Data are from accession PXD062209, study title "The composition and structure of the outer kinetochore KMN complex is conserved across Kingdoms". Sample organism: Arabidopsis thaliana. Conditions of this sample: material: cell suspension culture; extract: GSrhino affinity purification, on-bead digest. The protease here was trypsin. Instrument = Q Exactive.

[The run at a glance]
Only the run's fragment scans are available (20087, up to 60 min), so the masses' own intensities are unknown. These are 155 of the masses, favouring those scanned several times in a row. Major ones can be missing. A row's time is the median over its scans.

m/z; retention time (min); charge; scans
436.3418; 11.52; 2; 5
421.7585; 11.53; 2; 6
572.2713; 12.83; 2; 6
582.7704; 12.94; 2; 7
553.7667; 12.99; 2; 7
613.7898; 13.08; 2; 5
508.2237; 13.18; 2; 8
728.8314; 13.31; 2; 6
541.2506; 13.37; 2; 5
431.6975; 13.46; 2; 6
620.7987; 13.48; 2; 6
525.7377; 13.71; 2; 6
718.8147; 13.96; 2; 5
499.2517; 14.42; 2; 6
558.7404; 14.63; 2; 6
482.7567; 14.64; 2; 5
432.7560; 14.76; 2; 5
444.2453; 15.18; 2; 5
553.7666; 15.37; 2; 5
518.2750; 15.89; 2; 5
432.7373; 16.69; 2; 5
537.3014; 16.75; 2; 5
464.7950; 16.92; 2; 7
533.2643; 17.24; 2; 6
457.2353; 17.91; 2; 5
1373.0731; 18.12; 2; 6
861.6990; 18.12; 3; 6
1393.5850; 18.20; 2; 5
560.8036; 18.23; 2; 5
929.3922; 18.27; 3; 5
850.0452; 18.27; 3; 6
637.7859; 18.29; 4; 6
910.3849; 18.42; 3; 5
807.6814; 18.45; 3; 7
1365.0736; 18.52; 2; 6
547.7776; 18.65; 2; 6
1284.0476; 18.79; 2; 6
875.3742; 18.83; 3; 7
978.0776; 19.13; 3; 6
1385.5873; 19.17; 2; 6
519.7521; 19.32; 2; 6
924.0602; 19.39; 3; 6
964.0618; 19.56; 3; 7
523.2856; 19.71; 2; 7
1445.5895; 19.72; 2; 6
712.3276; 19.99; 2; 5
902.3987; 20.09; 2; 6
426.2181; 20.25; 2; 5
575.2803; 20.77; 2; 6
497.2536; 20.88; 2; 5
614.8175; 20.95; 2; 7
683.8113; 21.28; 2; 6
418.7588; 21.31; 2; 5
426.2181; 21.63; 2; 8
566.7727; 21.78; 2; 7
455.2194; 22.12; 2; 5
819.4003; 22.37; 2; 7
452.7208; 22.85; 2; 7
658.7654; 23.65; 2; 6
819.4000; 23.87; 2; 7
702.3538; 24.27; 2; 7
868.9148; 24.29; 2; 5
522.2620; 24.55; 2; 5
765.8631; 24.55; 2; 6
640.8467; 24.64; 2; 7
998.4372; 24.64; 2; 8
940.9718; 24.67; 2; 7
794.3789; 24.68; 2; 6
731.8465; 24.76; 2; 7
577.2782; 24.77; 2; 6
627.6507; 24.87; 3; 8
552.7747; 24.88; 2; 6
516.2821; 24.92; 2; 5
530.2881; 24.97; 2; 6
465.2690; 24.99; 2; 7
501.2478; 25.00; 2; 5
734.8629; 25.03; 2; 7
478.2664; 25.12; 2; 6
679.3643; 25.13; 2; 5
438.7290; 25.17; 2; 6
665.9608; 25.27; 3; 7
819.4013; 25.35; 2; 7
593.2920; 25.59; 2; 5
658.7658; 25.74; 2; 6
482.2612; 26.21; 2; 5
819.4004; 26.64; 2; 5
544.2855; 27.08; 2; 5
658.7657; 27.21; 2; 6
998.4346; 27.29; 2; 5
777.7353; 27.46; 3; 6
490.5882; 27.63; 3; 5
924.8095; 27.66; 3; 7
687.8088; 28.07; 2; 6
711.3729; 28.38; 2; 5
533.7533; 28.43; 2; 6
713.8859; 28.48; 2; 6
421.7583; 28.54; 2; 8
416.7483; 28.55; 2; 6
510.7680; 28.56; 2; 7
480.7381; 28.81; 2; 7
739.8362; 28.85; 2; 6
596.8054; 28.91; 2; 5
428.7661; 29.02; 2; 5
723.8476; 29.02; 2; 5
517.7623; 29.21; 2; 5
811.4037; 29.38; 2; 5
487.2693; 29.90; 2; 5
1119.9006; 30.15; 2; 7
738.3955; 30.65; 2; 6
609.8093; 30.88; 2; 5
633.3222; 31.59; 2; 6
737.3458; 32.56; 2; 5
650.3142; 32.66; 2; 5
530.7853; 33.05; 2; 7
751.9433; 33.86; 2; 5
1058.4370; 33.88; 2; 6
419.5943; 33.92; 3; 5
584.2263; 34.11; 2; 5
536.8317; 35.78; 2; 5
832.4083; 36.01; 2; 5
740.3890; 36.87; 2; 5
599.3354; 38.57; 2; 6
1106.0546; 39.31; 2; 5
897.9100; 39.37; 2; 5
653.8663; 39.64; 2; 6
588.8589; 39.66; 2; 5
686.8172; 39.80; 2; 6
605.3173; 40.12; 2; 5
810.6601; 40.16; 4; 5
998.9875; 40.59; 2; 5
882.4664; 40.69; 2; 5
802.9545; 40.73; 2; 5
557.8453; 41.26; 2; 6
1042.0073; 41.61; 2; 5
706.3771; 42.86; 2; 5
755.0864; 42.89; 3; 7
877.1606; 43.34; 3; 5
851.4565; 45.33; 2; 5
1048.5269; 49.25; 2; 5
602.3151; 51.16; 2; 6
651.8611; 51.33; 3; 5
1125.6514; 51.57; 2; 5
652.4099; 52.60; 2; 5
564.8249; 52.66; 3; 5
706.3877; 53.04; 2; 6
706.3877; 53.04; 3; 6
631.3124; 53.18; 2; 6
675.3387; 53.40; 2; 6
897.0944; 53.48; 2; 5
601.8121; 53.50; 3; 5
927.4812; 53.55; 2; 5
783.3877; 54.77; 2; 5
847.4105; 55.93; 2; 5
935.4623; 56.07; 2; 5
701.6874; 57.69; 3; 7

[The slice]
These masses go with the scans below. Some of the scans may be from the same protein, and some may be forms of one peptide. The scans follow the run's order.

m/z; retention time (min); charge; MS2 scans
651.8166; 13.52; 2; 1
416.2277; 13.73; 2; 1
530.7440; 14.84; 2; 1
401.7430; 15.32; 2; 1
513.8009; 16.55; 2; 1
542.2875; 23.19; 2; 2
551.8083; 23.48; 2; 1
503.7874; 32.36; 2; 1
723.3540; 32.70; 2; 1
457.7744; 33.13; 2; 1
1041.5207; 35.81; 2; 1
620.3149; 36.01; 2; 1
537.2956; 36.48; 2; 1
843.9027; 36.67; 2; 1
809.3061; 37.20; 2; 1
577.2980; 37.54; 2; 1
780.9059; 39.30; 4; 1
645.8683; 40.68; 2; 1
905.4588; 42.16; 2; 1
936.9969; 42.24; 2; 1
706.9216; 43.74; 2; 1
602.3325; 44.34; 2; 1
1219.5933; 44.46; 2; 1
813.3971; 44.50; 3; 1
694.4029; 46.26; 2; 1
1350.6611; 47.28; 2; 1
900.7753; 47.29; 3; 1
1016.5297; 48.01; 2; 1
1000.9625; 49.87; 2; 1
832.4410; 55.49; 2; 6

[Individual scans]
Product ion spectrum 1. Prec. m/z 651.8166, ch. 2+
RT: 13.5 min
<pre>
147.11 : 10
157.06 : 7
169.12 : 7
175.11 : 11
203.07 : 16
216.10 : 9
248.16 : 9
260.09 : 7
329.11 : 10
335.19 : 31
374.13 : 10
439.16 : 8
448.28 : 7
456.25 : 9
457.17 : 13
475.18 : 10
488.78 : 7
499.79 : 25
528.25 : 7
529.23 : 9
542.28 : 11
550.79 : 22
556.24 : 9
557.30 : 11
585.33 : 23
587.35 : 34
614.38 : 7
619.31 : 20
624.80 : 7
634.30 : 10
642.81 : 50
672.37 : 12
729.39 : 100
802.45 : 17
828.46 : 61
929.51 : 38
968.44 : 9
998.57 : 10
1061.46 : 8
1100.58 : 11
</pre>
Possible peptides:
1. SN[Deamidated]GNTVGSHISTK (confidence 98%)
Explained peaks:
147.11 y1+
203.07 b2+
216.10 NT internal
248.16 y2+
260.09 b3+
335.19 y3+
374.13 b4+
448.28 y4+
456.25 y9-H2O++
457.17 b5-H2O+
475.18 b5+
542.28 y11-NH3++
550.79 y11++
556.24 b6-H2O+
642.81 precursor-H2O++
672.37 y6+
729.39 y7+
828.46 y8+
929.51 y9+
968.44 b10+
1100.58 y11+

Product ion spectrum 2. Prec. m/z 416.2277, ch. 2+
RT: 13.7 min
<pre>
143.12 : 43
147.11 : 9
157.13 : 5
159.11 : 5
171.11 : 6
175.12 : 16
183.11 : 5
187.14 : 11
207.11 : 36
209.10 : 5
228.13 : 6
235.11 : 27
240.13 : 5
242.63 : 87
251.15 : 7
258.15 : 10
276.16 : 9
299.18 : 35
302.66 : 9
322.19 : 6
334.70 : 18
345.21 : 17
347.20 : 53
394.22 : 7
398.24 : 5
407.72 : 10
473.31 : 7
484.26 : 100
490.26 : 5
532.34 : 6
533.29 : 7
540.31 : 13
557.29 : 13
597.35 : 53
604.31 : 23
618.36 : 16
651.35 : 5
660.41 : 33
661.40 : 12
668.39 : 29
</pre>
Possible peptides:
1. YAIHATR (confidence 99%)
Explained peaks:
175.12 y1+
207.11 a2+
209.10 HA internal
235.11 b2+
242.63 y4++
251.15 IH internal
299.18 y5++
322.19 AIH internal
334.70 y6++
347.20 y3+
407.72 precursor-NH3++
484.26 y4+
597.35 y5+
651.35 y6-NH3+
668.39 y6+

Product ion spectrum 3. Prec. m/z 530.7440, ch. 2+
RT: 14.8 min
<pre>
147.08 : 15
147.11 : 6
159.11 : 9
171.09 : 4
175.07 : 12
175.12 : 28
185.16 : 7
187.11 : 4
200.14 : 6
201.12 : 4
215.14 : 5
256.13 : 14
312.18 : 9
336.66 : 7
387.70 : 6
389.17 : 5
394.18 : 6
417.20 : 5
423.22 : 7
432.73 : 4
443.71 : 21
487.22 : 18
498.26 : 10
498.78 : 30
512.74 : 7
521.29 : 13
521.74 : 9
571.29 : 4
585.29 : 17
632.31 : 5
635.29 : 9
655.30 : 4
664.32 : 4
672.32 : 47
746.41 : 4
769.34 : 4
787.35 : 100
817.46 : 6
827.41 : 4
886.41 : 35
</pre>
Possible peptides:
1. SSVDSSWHR (confidence 99%)
Explained peaks:
147.08 a2+
159.11 SV-CO internal
175.07 b2+
175.12 y1+
187.11 SV internal
256.13 b3-H2O+
312.18 y2+
336.66 y5++
389.17 b4+
394.18 y6++
443.71 y7++
487.22 y8++
498.26 y3+
521.74 precursor-H2O++
585.29 y4+
655.30 y5-NH3+
672.32 y5+
769.34 y6-H2O+
787.35 y6+
886.41 y7+

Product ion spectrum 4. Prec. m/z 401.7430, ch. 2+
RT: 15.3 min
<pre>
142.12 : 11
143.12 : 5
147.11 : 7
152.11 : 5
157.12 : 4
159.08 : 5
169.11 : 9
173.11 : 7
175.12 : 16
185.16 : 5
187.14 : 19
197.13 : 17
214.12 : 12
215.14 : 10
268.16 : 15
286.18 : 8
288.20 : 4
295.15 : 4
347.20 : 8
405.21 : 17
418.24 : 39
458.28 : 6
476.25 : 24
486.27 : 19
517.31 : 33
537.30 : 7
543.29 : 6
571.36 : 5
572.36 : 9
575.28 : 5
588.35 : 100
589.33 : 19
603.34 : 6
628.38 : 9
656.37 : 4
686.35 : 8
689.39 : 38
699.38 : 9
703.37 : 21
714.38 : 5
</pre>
Possible peptides:
1. LTAVAATR (confidence 99%)
Explained peaks:
175.12 y1+
187.14 a2+
197.13 b2-H2O+
215.14 b2+
268.16 b3-H2O+
347.20 y3+
418.24 y4+
517.31 y5+
588.35 y6+
689.39 y7+

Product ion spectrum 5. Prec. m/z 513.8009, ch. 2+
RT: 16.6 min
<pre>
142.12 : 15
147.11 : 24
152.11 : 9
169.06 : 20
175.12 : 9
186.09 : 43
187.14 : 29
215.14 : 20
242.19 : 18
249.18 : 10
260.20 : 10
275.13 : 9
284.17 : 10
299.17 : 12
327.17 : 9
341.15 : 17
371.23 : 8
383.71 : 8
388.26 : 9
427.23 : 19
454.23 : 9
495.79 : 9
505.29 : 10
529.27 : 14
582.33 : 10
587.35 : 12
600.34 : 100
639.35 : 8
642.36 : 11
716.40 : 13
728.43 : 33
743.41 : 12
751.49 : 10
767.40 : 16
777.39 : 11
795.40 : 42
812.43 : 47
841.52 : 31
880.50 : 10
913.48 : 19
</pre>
Possible peptides:
1. GQLKPDQLK (confidence 99%)
Explained peaks:
147.11 y1+
169.06 b2-NH3+
186.09 b2+
242.19 y2-H2O+
260.20 y2+
299.17 b3+
341.15 PDQ internal
371.23 y3-NH3+
388.26 y3+
454.23 PDQL internal
505.29 precursor-NH3++
582.33 y5-H2O+
600.34 y5+
639.35 b6+
728.43 y6+
767.40 b7+
841.52 y7+
880.50 b8+

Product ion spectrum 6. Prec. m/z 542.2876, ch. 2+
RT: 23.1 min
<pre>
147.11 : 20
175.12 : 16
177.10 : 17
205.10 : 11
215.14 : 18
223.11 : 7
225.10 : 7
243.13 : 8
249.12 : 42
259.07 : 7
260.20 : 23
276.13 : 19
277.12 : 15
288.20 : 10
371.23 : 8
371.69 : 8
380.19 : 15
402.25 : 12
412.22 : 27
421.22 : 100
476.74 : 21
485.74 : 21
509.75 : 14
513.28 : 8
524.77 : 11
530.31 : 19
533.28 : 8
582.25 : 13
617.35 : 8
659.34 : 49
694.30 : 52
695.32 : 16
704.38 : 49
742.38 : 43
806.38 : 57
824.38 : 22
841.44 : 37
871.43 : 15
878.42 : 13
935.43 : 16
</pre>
Possible peptides:
1. LEHSLDELK (confidence 98%)
Explained peaks:
147.11 y1+
215.14 a2+
225.10 HS internal
243.13 b2+
260.20 y2+
371.23 y3-H2O+
380.19 b3+
412.22 y7-H2O++
421.22 y7++
476.74 y8-H2O++
485.74 y8++
533.28 precursor-H2O++
617.35 y5+
704.38 y6+
824.38 b7+
841.44 y7+
Probably mixed in: FEM[Oxidation]EQNLR, 2+, precursor 541.75. Ions: y1+ 175.12, b2+ 277.12, y2+ 288.20, y3+ 402.25, y4+ 530.31, y5+ 659.34, y6+ 806.38, y7+ 935.43

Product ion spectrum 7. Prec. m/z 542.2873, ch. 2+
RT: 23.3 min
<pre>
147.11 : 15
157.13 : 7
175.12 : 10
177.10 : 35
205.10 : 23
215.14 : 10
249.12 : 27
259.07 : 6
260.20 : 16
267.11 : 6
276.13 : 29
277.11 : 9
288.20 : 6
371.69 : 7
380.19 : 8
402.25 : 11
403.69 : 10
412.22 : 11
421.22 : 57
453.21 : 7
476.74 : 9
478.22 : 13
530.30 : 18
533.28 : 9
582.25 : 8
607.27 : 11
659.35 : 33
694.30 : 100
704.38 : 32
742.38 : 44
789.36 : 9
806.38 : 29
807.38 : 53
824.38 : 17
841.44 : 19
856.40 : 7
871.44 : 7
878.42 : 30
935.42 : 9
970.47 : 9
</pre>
Same precursor as scan 6 and at about the same time. Shared peaks include that scan's b3+, b7+, y1+, y2+, y6+, y7+ and y7++.
Possible peptides:
1. LEHSLDELK (confidence 98%)
Explained peaks:
147.11 y1+
215.14 a2+
260.20 y2+
380.19 b3+
403.69 b7-H2O++
412.22 y7-H2O++
421.22 y7++
453.21 HSLD internal
476.74 y8-H2O++
533.28 precursor-H2O++
704.38 y6+
824.38 b7+
841.44 y7+
970.47 y8+
Probably mixed in: FEM[Oxidation]EQNLR, 2+, precursor 541.75. Ions: y1+ 175.12, y2+ 288.20, y3+ 402.25, y5+ 659.35, y6+ 806.38, y7+ 935.42

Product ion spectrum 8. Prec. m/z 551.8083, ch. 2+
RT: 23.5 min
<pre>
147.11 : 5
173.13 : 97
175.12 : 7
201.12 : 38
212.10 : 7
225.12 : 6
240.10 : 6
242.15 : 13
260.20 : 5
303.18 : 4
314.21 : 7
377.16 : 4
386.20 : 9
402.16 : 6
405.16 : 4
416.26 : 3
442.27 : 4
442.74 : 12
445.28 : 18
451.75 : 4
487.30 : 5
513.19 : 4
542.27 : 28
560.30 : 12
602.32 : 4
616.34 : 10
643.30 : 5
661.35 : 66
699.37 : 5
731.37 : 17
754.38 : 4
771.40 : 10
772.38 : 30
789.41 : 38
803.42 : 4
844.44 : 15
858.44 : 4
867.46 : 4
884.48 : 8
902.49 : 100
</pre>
Possible peptides:
1. TVLQTDGQLK (confidence 99%)
Explained peaks:
147.11 y1+
173.13 a2+
201.12 b2+
242.15 LQ internal
260.20 y2+
314.21 b3+
386.20 y7-H2O++
402.16 QTDG internal
442.27 b4+
442.74 y8-H2O++
445.28 y4+
451.75 y8++
560.30 y5+
661.35 y6+
771.40 y7-H2O+
772.38 y7-NH3+
789.41 y7+
884.48 y8-H2O+
902.49 y8+

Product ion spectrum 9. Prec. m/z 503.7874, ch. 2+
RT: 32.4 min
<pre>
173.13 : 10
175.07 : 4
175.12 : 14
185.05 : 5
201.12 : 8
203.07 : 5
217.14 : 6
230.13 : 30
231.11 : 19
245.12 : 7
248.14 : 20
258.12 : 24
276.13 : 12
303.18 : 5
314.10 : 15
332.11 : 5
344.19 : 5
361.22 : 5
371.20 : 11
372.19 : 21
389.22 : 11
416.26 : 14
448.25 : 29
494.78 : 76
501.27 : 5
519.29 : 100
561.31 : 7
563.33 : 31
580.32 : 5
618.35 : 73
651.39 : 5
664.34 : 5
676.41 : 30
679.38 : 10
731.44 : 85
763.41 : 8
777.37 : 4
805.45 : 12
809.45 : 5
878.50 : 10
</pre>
Possible peptides:
1. QFLVASVSR (confidence 99%)
Explained peaks:
175.12 y1+
245.12 y2-NH3+
248.14 a2+
258.12 b2-H2O+
276.13 b2+
344.19 y3-NH3+
361.22 y3+
371.20 b3-H2O+
372.19 b3-NH3+
389.22 b3+
448.25 y4+
494.78 precursor-H2O++
501.27 y5-H2O+
519.29 y5+
618.35 y6+
731.44 y7+
878.50 y8+

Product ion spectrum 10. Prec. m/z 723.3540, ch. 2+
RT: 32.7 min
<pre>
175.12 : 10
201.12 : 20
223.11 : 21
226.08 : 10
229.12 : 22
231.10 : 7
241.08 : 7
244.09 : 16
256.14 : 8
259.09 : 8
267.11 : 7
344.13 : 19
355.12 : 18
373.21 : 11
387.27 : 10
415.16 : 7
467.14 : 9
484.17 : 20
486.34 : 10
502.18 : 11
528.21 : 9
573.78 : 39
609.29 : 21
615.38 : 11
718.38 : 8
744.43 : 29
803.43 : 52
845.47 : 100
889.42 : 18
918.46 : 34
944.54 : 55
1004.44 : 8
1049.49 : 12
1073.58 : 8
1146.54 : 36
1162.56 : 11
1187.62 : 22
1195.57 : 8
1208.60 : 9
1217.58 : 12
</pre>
Possible peptides:
1. EENEVTEEVLVR (confidence 90%)
Explained peaks:
175.12 y1+
226.08 EN-H2O internal
229.12 EV internal
231.10 a2+
241.08 b2-H2O+
244.09 EN internal
259.09 b2+
355.12 b3-H2O+
387.27 y3+
484.17 b4-H2O+
486.34 y4+
502.18 b4+
615.38 y5+
744.43 y6+
845.47 y7+
944.54 y8+
1073.58 y9+
1187.62 y10+

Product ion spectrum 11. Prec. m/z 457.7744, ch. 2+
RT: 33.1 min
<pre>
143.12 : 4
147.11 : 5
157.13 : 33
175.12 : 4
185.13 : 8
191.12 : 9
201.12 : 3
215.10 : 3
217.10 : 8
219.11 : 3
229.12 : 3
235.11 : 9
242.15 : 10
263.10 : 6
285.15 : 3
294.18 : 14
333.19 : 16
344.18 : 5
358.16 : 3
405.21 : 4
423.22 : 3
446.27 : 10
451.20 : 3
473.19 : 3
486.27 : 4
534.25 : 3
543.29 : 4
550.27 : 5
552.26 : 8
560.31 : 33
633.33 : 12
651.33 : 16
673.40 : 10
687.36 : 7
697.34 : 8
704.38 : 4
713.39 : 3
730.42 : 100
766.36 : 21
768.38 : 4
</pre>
Possible peptides:
1. ALGLNIGTR (confidence 99%)
Explained peaks:
157.13 a2+
175.12 y1+
185.13 b2+
242.15 b3+
285.15 GLN internal
333.19 y3+
446.27 y4+
543.29 y5-NH3+
560.31 y5+
673.40 y6+
713.39 y7-NH3+
730.42 y7+
Probably mixed in: FDVEEFK, 2+, precursor 457.22. Ions: y1+ 147.11, b2+ 263.10, y2+ 294.18, y3+ 423.22, y4+ 552.26, y5+ 651.33, y6+ 766.36

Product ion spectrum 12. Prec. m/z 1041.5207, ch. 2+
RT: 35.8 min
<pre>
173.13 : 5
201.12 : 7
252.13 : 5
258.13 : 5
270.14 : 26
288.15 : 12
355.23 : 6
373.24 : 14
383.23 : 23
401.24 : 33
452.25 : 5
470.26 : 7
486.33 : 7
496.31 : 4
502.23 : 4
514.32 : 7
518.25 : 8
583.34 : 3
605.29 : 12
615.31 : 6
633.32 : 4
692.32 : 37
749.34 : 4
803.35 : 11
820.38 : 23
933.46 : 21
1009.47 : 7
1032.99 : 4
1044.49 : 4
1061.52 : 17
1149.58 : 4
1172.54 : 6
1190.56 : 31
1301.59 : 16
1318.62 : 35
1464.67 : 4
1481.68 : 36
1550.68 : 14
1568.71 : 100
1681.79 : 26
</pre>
Possible peptides:
1. ISSLISYQEQLQSSNQEK (confidence 99%)
Explained peaks:
173.13 a2+
201.12 b2+
270.14 b3-H2O+
288.15 b3+
373.24 a4+
383.23 b4-H2O+
401.24 b4+
486.33 a5+
496.31 b5-H2O+
514.32 b5+
518.25 y4+
583.34 b6-H2O+
605.29 y5+
692.32 y6+
803.35 y7-NH3+
820.38 y7+
933.46 y8+
1044.49 y9-NH3+
1061.52 y9+
1149.58 b10+
1190.56 y10+
1301.59 y11-NH3+
1318.62 y11+
1464.67 y12-NH3+
1481.68 y12+
1568.71 y13+
1681.79 y14+

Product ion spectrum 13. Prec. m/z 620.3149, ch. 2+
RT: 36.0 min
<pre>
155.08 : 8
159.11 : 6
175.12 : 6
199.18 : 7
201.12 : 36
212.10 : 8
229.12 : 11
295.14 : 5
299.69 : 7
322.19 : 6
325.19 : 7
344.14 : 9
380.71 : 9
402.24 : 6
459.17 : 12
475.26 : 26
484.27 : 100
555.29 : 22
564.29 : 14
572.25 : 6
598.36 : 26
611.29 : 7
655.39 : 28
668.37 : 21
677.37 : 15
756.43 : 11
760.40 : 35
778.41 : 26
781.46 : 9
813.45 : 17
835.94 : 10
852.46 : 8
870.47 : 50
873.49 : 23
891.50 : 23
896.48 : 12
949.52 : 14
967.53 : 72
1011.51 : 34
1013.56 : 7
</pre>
Possible peptides:
1. DLDDLLAAHEK (confidence 99%)
Explained peaks:
201.12 a2+
229.12 b2+
344.14 b3+
459.17 b4+
555.29 y5+
572.25 b5+
668.37 y6+
781.46 y7+
896.48 y8+
1011.51 y9+

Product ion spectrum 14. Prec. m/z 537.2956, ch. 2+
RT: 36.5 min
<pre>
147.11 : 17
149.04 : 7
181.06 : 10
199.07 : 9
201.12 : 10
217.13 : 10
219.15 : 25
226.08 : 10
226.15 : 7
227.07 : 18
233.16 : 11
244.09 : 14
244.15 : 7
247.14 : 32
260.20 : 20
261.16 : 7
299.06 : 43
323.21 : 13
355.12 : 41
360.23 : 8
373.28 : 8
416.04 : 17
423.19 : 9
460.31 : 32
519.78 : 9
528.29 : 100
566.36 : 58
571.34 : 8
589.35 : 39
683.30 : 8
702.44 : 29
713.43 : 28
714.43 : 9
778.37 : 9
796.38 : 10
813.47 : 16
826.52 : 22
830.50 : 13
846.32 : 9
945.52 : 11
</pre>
Possible peptides:
1. QDQLESLLK (confidence 99%)
Explained peaks:
147.11 y1+
201.12 SL internal
226.08 b2-H2O+
227.07 b2-NH3+
244.09 b2+
260.20 y2+
355.12 b3-NH3+
373.28 y3+
460.31 y4+
528.29 precursor-H2O++
571.34 y5-H2O+
589.35 y5+
683.30 b6-H2O+
702.44 y6+
796.38 b7-H2O+
813.47 y7-NH3+
830.50 y7+
945.52 y8+

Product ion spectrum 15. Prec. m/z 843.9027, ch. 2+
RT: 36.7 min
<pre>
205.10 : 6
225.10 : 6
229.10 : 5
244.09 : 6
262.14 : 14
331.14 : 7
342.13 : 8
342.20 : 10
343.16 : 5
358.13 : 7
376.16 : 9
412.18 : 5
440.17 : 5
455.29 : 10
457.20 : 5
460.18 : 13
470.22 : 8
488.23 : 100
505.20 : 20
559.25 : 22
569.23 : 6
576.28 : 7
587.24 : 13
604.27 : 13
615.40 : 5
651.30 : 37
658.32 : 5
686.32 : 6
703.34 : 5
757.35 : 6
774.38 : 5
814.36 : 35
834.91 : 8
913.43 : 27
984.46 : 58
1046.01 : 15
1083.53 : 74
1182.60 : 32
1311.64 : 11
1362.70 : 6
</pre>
Possible peptides:
1. FGGNEVVAVYYPEDK (confidence 99%)
Explained peaks:
205.10 b2+
244.09 NE internal
262.14 y2+
342.13 PED internal
343.16 NEV internal
358.13 GGNE internal
376.16 b4+
470.22 y4-H2O+
488.23 y4+
505.20 b5+
576.28 a6+
587.24 b6-NH3+
604.27 b6+
651.30 y5+
686.32 b7-NH3+
703.34 b7+
757.35 b8-NH3+
774.38 b8+
814.36 y6+
913.43 y7+
984.46 y8+
1083.53 y9+
1182.60 y10+
1311.64 y11+

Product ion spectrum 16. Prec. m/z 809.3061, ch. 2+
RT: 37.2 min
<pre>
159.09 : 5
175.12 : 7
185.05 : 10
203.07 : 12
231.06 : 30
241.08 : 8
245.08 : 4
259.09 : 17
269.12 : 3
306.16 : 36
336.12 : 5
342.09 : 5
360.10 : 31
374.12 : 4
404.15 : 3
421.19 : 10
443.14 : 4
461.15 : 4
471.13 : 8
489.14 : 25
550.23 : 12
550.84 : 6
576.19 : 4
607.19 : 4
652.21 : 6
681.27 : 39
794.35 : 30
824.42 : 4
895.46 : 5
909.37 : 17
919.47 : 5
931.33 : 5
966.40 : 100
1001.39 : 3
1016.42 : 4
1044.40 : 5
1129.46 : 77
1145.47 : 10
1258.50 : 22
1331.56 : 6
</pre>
Possible peptides:
1. DDEEYGDIMEDMR (confidence 99%)
Explained peaks:
175.12 y1+
203.07 a2+
231.06 b2+
241.08 EE-H2O internal
245.08 DE internal
259.09 EE internal
306.16 y2+
336.12 YGD internal
342.09 b3-H2O+
360.10 b3+
374.12 DEE internal
421.19 y3+
461.15 a4+
471.13 b4-H2O+
489.14 b4+
550.23 y4+
652.21 b5+
681.27 y5+
794.35 y6+
909.37 y7+
966.40 y8+
1129.46 y9+
1258.50 y10+

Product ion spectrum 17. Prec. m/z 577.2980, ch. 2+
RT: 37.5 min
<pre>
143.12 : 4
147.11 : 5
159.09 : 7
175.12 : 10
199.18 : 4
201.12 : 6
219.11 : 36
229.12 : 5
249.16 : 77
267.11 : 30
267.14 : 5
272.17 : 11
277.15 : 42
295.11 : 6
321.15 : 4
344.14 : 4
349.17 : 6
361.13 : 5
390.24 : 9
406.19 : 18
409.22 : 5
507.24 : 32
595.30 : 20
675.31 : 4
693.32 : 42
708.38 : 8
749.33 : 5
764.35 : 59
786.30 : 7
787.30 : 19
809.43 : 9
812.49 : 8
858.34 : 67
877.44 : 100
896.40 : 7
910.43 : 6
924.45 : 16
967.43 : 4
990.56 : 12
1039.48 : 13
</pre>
Possible peptides:
1. YLLAWTGSDK (confidence 99%)
Explained peaks:
147.11 y1+
159.09 immonium W
249.16 a2+
277.15 b2+
349.17 y3+
361.13 TGSD internal
390.24 b3+
406.19 y4+
507.24 y5+
675.31 y6-H2O+
693.32 y6+
764.35 y7+
877.44 y8+

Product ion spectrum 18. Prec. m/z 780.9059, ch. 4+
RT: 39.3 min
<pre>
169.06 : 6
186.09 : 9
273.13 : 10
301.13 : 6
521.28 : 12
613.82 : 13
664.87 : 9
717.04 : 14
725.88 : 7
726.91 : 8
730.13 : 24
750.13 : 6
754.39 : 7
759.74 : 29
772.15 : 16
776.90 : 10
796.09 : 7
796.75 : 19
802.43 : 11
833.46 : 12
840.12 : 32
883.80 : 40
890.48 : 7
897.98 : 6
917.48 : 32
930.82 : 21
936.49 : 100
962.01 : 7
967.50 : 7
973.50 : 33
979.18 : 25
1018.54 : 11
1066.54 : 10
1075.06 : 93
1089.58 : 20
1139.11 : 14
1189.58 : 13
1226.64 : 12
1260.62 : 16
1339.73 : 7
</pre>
Possible peptides:
1. ANQGTMLQKPEQENVLLHAQQQIAFQR (confidence 99%)
Explained peaks:
169.06 b2-NH3+
186.09 b2+
521.28 y4+
613.82 y10++
717.04 y18+++
726.91 y12++
759.74 y19+++
802.43 y20+++
833.46 y14++
840.12 y21+++
883.80 y22+++
890.48 y7+
897.98 y15++
917.48 y23+++
936.49 y24+++
962.01 y16++
979.18 y25+++
1018.54 y8+
1066.54 y18-NH3++
1075.06 y18++
1089.58 y9+
1139.11 y19++
1226.64 y10+
1339.73 y11+

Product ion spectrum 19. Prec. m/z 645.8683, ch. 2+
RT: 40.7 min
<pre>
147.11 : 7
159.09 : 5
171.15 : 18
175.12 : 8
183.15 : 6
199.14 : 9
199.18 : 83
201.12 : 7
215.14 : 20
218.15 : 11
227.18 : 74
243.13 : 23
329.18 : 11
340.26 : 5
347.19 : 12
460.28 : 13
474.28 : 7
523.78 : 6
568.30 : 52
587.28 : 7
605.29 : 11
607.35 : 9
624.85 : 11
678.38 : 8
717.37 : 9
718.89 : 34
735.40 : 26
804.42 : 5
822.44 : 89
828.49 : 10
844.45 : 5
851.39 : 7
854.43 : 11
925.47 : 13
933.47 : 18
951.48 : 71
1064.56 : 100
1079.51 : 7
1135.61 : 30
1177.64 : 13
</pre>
Possible peptides:
1. LLLESGAFIEAK (confidence 99%)
Explained peaks:
147.11 y1+
199.18 a2+
201.12 y2-NH3+
215.14 LE-CO internal
218.15 y2+
227.18 b2+
243.13 LE internal
329.18 y3-H2O+
340.26 b3+
347.19 y3+
460.28 y4+
523.78 y10-H2O++
607.35 y5+
678.38 y6+
735.40 y7+
804.42 y8-H2O+
822.44 y8+
933.47 y9-H2O+
951.48 y9+
1064.56 y10+
1177.64 y11+

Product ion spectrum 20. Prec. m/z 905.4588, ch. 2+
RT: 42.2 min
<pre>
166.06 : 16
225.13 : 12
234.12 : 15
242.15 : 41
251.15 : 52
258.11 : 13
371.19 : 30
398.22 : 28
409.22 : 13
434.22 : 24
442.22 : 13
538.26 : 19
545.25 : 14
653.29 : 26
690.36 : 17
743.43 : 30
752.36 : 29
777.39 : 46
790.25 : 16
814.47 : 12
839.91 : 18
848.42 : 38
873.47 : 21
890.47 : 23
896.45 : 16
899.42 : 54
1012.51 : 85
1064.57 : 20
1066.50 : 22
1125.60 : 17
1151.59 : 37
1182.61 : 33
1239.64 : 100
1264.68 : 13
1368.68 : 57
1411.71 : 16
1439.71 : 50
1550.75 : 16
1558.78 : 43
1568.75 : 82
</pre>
Possible peptides:
1. IQEAEGGILFVDEAYR (confidence 99%)
Explained peaks:
225.13 b2-NH3+
242.15 b2+
258.11 QE internal
371.19 b3+
409.22 y3+
442.22 b4+
538.26 y4+
653.29 y5+
752.36 y6+
839.91 y15-H2O++
896.45 precursor-H2O++
899.42 y7+
1012.51 y8+
1125.60 y9+
1182.61 y10+
1239.64 y11+
1368.68 y12+
1439.71 y13+
1550.75 y14-H2O+
1568.75 y14+
Probably mixed in: IHFM[Oxidation]LSSYAPVISAEK, 2+, precursor 904.97. Ions: b2+ 251.15, b3+ 398.22, y4+ 434.22, b4+ 545.25, y7+ 743.43, y8+ 814.47, y10+ 1064.57, b9+ 1066.50, y11+ 1151.59, y12+ 1264.68, y13+ 1411.71, y14+ 1558.78

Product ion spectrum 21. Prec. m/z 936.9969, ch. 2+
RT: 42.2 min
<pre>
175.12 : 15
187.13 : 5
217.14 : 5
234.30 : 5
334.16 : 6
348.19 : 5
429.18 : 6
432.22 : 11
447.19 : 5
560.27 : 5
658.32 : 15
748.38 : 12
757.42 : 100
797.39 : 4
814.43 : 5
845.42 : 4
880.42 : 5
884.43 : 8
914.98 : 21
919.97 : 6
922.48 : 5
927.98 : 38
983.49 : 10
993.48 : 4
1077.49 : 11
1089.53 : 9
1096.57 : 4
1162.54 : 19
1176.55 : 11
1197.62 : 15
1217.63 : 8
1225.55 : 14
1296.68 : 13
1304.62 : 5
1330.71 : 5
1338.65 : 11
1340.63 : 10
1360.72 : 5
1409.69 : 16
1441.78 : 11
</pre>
Possible peptides:
1. MLDSIVTLVSRPEQER (confidence 90%)
Explained peaks:
175.12 y1+
217.14 a2+
429.18 b4-H2O+
432.22 y3+
447.19 b4+
560.27 b5+
658.32 y5+
757.42 y13++
797.39 y6-NH3+
884.43 y7-NH3+
927.98 precursor-H2O++
983.49 y8-NH3+
1096.57 y9-NH3+
1197.62 y10-NH3+
1296.68 y11-NH3+
1441.78 b13+

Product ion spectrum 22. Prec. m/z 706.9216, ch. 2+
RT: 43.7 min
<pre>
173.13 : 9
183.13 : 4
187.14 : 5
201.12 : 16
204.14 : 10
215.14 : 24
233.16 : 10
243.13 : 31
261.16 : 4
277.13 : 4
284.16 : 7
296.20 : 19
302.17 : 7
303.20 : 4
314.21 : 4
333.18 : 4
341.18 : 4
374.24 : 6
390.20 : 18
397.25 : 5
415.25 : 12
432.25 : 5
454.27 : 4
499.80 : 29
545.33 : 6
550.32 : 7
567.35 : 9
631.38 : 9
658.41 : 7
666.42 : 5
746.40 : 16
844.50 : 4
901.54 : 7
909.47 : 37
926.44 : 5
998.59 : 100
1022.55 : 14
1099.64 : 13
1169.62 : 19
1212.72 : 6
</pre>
Possible peptides:
1. LSLTPGSVLLVEGK (confidence 99%)
Explained peaks:
173.13 a2+
187.14 LT-CO internal
201.12 b2+
204.14 y2+
215.14 LT internal
284.16 SLT-H2O internal
296.20 b3-H2O+
302.17 SLT internal
314.21 b3+
333.18 y3+
341.18 PGSV internal
397.25 b4-H2O+
415.25 b4+
432.25 y4+
454.27 PGSVL internal
499.80 y10++
545.33 y5+
550.32 y11++
567.35 PGSVLL internal
658.41 y6+
901.54 y9+
998.59 y10+
1099.64 y11+
1212.72 y12+
Probably mixed in: LEFLYDSGLAVGK, 2+, precursor 706.38. Ions: b2+ 243.13, y3+ 303.20, y4+ 374.24, b3+ 390.20, y7+ 631.38, y8+ 746.40, y9+ 909.47, y10+ 1022.55, y11+ 1169.62

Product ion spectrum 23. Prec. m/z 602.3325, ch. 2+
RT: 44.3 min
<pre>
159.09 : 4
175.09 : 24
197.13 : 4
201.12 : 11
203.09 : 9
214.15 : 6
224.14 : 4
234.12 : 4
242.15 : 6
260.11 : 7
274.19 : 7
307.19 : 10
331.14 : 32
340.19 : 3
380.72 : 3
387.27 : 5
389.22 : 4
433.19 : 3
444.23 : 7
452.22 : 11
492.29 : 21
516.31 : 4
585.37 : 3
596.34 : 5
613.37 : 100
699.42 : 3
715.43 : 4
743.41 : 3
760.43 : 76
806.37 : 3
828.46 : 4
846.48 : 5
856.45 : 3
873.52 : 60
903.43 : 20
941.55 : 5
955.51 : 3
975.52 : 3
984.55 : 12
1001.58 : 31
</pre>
Possible peptides:
1. AMQLFPELVR (confidence 99%)
Explained peaks:
203.09 b2+
214.15 QL-CO internal
242.15 QL internal
260.11 MQ internal
274.19 y2+
307.19 y5++
331.14 b3+
340.19 PEL internal
380.72 y6++
387.27 y3+
389.22 QLF internal
444.23 b4+
492.29 y8-H2O++
516.31 y4+
596.34 y5-NH3+
613.37 y5+
743.41 y6-NH3+
760.43 y6+
873.52 y7+
984.55 y8-NH3+
1001.58 y8+

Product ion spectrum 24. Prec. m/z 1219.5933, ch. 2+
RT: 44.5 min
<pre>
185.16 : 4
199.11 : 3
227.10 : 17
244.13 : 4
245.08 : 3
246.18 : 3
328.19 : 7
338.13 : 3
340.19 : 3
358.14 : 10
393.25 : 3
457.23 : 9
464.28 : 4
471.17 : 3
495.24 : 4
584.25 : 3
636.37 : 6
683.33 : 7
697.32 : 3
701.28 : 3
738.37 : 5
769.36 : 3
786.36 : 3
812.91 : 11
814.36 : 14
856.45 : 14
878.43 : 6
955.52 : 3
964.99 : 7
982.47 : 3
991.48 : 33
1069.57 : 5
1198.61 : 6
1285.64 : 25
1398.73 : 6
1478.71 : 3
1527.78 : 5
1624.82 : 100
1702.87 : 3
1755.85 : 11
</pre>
Possible peptides:
1. VLDEPEMPEISENVGYTAAFVK (confidence 99%)
Explained peaks:
185.16 a2+
199.11 EP-CO internal
227.10 EP internal
244.13 TAA internal
245.08 DE internal
246.18 y2+
328.19 b3+
340.19 PEI internal
358.14 PEM internal
393.25 y3+
457.23 b4+
464.28 y4+
471.17 DEPE internal
636.37 y6+
683.33 b6+
697.32 PEMPEI internal
786.36 a7+
812.91 y15++
814.36 b7+
856.45 y8+
878.43 y16++
955.52 y9+
982.47 y18-H2O++
991.48 y18++
1069.57 y10+
1198.61 y11+
1285.64 y12+
1398.73 y13+
1527.78 y14+
1624.82 y15+
1755.85 y16+

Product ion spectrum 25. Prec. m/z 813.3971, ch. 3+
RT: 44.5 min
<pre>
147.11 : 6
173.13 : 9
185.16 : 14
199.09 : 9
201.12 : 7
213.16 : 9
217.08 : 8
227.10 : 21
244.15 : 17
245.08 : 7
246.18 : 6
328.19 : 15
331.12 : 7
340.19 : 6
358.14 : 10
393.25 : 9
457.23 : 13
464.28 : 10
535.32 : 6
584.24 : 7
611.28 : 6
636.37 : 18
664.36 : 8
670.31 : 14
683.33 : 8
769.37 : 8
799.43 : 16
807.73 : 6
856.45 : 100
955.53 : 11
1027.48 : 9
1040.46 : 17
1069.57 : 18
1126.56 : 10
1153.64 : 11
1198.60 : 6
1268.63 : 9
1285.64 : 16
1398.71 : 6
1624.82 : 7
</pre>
Same neutral mass as scan 24, in a different charge state and at about the same time. Shared peaks include scan 24's y6+, y8+, y9+, y10+, y11+, y12+, y13+ and y15+.
Possible peptides:
1. VLDEPEMPEISENVGYTAAFVK (confidence 99%)
Explained peaks:
147.11 y1+
173.13 IS-CO internal
185.16 a2+
201.12 IS internal
213.16 b2+
217.08 SE internal
227.10 EP internal
245.08 DE internal
246.18 y2+
328.19 b3+
331.12 SEN internal
340.19 PEI internal
393.25 y3+
457.23 b4+
464.28 y4+
535.32 y5+
584.24 PEMPE internal
636.37 y6+
670.31 PEISEN internal
683.33 b6+
799.43 y7+
807.73 precursor-NH3+++
856.45 y8+
955.53 y9+
1040.46 b9+
1069.57 y10+
1198.60 y11+
1268.63 y12-NH3+
1285.64 y12+
1398.71 y13+
1624.82 y15+

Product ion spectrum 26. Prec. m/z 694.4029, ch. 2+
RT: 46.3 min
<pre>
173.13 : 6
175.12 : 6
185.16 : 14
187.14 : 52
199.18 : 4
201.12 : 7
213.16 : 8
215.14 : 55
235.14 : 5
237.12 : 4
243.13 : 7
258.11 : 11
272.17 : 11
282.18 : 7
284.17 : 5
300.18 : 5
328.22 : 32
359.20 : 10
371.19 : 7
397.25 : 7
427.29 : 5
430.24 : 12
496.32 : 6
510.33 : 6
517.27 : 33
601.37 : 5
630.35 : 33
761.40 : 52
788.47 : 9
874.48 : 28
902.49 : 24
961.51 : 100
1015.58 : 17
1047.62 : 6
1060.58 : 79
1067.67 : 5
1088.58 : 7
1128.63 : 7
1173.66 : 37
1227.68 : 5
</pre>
Possible peptides:
1. TLIVSLMLSASPR (confidence 99%)
Explained peaks:
173.13 SL-CO internal
175.12 y1+
185.16 IV-CO internal
187.14 a2+
201.12 SL internal
213.16 IV internal
215.14 b2+
272.17 y2+
328.22 b3+
359.20 y3+
427.29 b4+
430.24 y4+
496.32 b5-H2O+
517.27 y5+
630.35 y6+
761.40 y7+
874.48 y8+
961.51 y9+
1060.58 y10+
1173.66 y11+

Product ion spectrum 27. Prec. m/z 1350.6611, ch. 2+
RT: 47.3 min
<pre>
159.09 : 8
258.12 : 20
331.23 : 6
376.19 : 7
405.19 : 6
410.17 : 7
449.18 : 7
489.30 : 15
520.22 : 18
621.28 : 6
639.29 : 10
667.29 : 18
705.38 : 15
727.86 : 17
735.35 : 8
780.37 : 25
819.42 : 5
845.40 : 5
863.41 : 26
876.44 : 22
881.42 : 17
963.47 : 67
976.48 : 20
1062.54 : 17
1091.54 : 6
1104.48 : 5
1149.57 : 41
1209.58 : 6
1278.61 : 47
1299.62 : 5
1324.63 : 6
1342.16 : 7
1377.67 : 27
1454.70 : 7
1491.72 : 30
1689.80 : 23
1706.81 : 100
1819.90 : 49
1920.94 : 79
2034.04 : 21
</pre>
Possible peptides:
1. AWFDFLTLNTNVESVSGNSEGTAIK (confidence 99%)
Explained peaks:
159.09 immonium W
258.12 b2+
331.23 y3+
376.19 DFL internal
405.19 b3+
410.17 FDF internal
449.18 WFD internal
489.30 y5+
520.22 b4+
639.29 a5+
667.29 b5+
705.38 y7+
780.37 b6+
819.42 y8+
845.40 y17-NH3++
863.41 b7-H2O+
876.44 y9+
881.42 b7+
963.47 y10+
976.48 b8-H2O+
1062.54 y11+
1149.57 y12+
1209.58 b10+
1278.61 y13+
1342.16 precursor-NH3++
1377.67 y14+
1491.72 y15+
1689.80 y17-NH3+
1706.81 y17+
1819.90 y18+
1920.94 y19+
2034.04 y20+

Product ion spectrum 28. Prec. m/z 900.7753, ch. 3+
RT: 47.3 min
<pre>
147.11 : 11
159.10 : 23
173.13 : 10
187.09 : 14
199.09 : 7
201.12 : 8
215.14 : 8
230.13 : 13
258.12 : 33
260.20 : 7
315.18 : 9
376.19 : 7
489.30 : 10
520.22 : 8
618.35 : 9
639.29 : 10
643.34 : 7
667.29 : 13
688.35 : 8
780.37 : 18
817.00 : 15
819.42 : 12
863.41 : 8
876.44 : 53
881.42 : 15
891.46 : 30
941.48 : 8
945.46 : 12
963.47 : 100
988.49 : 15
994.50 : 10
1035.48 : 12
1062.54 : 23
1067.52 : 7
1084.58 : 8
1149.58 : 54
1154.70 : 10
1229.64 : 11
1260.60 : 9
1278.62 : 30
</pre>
Same neutral mass as scan 27, at another charge and at about the same time. Recurring here: that scan's b7+, y5+, y8+, y9+, y10+, y11+, y12+ and y13+.
Possible peptides:
1. AWFDFLTLNTNVESVSGNSEGTAIK (confidence 99%)
Explained peaks:
147.11 y1+
215.14 LT internal
230.13 a2+
258.12 b2+
260.20 y2+
376.19 DFL internal
489.30 y5+
520.22 b4+
618.35 y6+
639.29 a5+
667.29 b5+
688.35 y7-NH3+
780.37 b6+
819.42 y8+
863.41 b7-H2O+
876.44 y9+
881.42 b7+
945.46 y10-H2O+
963.47 y10+
994.50 b8+
1062.54 y11+
1149.58 y12+
1260.60 y13-H2O+
1278.62 y13+

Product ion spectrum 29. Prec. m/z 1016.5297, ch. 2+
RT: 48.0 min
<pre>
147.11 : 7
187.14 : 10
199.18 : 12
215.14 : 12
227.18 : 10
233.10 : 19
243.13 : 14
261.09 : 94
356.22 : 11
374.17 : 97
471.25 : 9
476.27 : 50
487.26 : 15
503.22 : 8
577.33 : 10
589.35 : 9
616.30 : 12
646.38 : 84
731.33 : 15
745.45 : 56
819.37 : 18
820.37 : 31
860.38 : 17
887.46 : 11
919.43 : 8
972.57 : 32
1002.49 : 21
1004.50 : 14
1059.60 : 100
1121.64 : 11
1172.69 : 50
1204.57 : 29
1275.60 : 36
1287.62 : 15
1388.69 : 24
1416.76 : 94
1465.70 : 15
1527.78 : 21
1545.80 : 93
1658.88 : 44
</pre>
Possible peptides:
1. MELLEDELSNIVGLSELK (confidence 99%)
Explained peaks:
147.11 y1+
199.18 LL-CO internal
215.14 EL-CO internal
227.18 LL internal
233.10 a2+
243.13 EL internal
261.09 b2+
356.22 ELL internal
374.17 b3+
471.25 LLED internal
476.27 y4+
487.26 b4+
589.35 y5+
616.30 b5+
646.38 y6+
731.33 b6+
745.45 y7+
860.38 b7+
972.57 y9+
1059.60 y10+
1172.69 y11+
1287.62 b11+
1416.76 y13+
1527.78 y14-H2O+
1545.80 y14+
1658.88 y15+

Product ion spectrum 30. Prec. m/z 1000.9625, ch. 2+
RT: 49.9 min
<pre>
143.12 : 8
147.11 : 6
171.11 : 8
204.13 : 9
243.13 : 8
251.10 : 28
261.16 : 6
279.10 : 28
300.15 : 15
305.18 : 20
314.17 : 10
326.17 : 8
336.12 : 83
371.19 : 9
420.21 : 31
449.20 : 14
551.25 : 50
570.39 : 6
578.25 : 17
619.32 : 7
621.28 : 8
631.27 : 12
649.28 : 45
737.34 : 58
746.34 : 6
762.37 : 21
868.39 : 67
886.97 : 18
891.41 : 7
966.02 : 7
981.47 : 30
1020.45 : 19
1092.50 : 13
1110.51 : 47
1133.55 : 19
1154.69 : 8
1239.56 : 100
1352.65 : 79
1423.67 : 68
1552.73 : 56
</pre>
Possible peptides:
1. DYGLEALEEIMSVMDTGK (confidence 99%)
Explained peaks:
143.12 GL-CO internal
147.11 y1+
171.11 GL internal
204.13 y2+
243.13 LE internal
251.10 a2+
279.10 b2+
300.15 GLE internal
305.18 y3+
314.17 LEA internal
336.12 b3+
371.19 GLEA internal
420.21 y4+
449.20 b4+
551.25 y5+
578.25 b5+
621.28 a6+
631.27 b6-H2O+
649.28 b6+
737.34 y7+
762.37 b7+
868.39 y8+
891.41 b8+
981.47 y9+
1020.45 b9+
1092.50 y10-H2O+
1110.51 y10+
1133.55 b10+
1239.56 y11+
1352.65 y12+
1423.67 y13+
1552.73 y14+

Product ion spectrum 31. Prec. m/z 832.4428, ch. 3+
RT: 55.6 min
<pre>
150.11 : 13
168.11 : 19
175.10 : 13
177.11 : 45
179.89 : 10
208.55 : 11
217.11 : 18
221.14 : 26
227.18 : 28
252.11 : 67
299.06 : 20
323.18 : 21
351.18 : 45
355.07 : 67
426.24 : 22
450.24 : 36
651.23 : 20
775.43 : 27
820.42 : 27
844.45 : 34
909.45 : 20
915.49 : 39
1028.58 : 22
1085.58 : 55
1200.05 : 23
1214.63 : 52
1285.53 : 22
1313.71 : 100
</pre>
Possible peptides: unknown

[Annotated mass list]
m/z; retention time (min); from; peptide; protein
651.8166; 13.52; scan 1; SN[Deamidated]GNTVGSHISTK; T20H2.23
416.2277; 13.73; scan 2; YAIHATR; F10B6.11 (Q9LQV9)
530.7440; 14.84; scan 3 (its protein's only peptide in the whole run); SSVDSSWHR; Uncharacterized protein (A0A5S9WZ03) (rests on one peptide)
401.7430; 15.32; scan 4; LTAVAATR; CAS
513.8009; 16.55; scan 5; GQLKPDQLK; GLT1
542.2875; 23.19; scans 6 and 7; LEHSLDELK; T20H2.23
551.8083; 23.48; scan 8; TVLQTDGQLK; GLT1
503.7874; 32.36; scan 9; QFLVASVSR; CAS
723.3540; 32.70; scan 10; EENEVTEEVLVR; GCP3
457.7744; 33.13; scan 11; ALGLNIGTR; AAA-type ATPase family protein / ankyrin repeat family protein (Q9C5C7)
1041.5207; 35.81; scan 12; ISSLISYQEQLQSSNQEK; T20H2.23
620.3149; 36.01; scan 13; DLDDLLAAHEK; GCP3
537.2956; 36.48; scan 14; QDQLESLLK; T20H2.23
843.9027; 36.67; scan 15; FGGNEVVAVYYPEDK; U2AF65A
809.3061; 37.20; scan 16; DDEEYGDIMEDMR; U2AF65A
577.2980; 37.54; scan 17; YLLAWTGSDK; AAA-type ATPase family protein / ankyrin repeat family protein (Q9C5C7)
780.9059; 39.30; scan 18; ANQGTMLQKPEQENVLLHAQQQIAFQR; U2AF65A
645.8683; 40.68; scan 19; LLLESGAFIEAK; AAA-type ATPase family protein / ankyrin repeat family protein (Q9C5C7)
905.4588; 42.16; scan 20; IQEAEGGILFVDEAYR; AAA-type ATPase family protein / ankyrin repeat family protein (Q9C5C7)
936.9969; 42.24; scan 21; MLDSIVTLVSRPEQER; CAS
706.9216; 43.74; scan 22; LSLTPGSVLLVEGK; F10B6.11 (Q9LQV9)
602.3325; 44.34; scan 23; AMQLFPELVR; CAS
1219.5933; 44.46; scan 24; VLDEPEMPEISENVGYTAAFVK; CAS
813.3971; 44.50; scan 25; VLDEPEMPEISENVGYTAAFVK; CAS
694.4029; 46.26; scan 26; TLIVSLMLSASPR; CAS
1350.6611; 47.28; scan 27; AWFDFLTLNTNVESVSGNSEGTAIK; T20H2.23
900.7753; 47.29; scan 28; AWFDFLTLNTNVESVSGNSEGTAIK; T20H2.23
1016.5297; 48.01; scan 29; MELLEDELSNIVGLSELK; AAA-type ATPase family protein / ankyrin repeat family protein (Q9C5C7)
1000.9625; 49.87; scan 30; DYGLEALEEIMSVMDTGK; AAA-type ATPase family protein / ankyrin repeat family protein (Q9C5C7)
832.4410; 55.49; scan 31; unlabelled; -

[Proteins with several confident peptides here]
- Scans 1, 6, 7, 12, 14, 27 and 28: 5 peptides of T20H2.23 protein (T20H2.23, Q9LNS7). These scans cover residues 31-39, 105-113, 117-141, 204-221 and 276-288 of its 651 residues.
- Scans 2 and 22: 2 peptides of F10B6.11 (Q9LQV9). These scans cover residues 438-451 and 458-464 of its 625 residues.
- Scans 4, 9, 21, 23, 24, 25 and 26: 6 peptides of Exportin-2 (CAS, Q9ZPY7). These scans cover residues 96-108, 504-513, 843-850, 870-907 and 927-935 of its 972 residues.
- Scans 5 and 8: 2 peptides of Glutamate synthase 1 [NADH], chloroplastic (GLT1, Q9LV03). These scans cover residues 302-310 and 1227-1236 of its 2208 residues.
- Scans 10 and 13: 2 peptides of Gamma-tubulin complex component 3 (GCP3, Q9FG37). These scans cover residues 180-191 and 693-703 of its 838 residues.
- Scans 11, 17, 19, 20, 29 and 30: 6 peptides of AAA-type ATPase family protein / ankyrin repeat family protein (At3g24530, Q9C5C7). These scans cover residues 68-77, 105-116, 200-217, 235-243, 304-319 and 330-347 of its 481 residues.
- Scans 15, 16 and 18: 3 peptides of Splicing factor U2af large subunit A (U2AF65A, O23212). These scans cover residues 435-461, 487-499 and 551-565 of its 573 residues.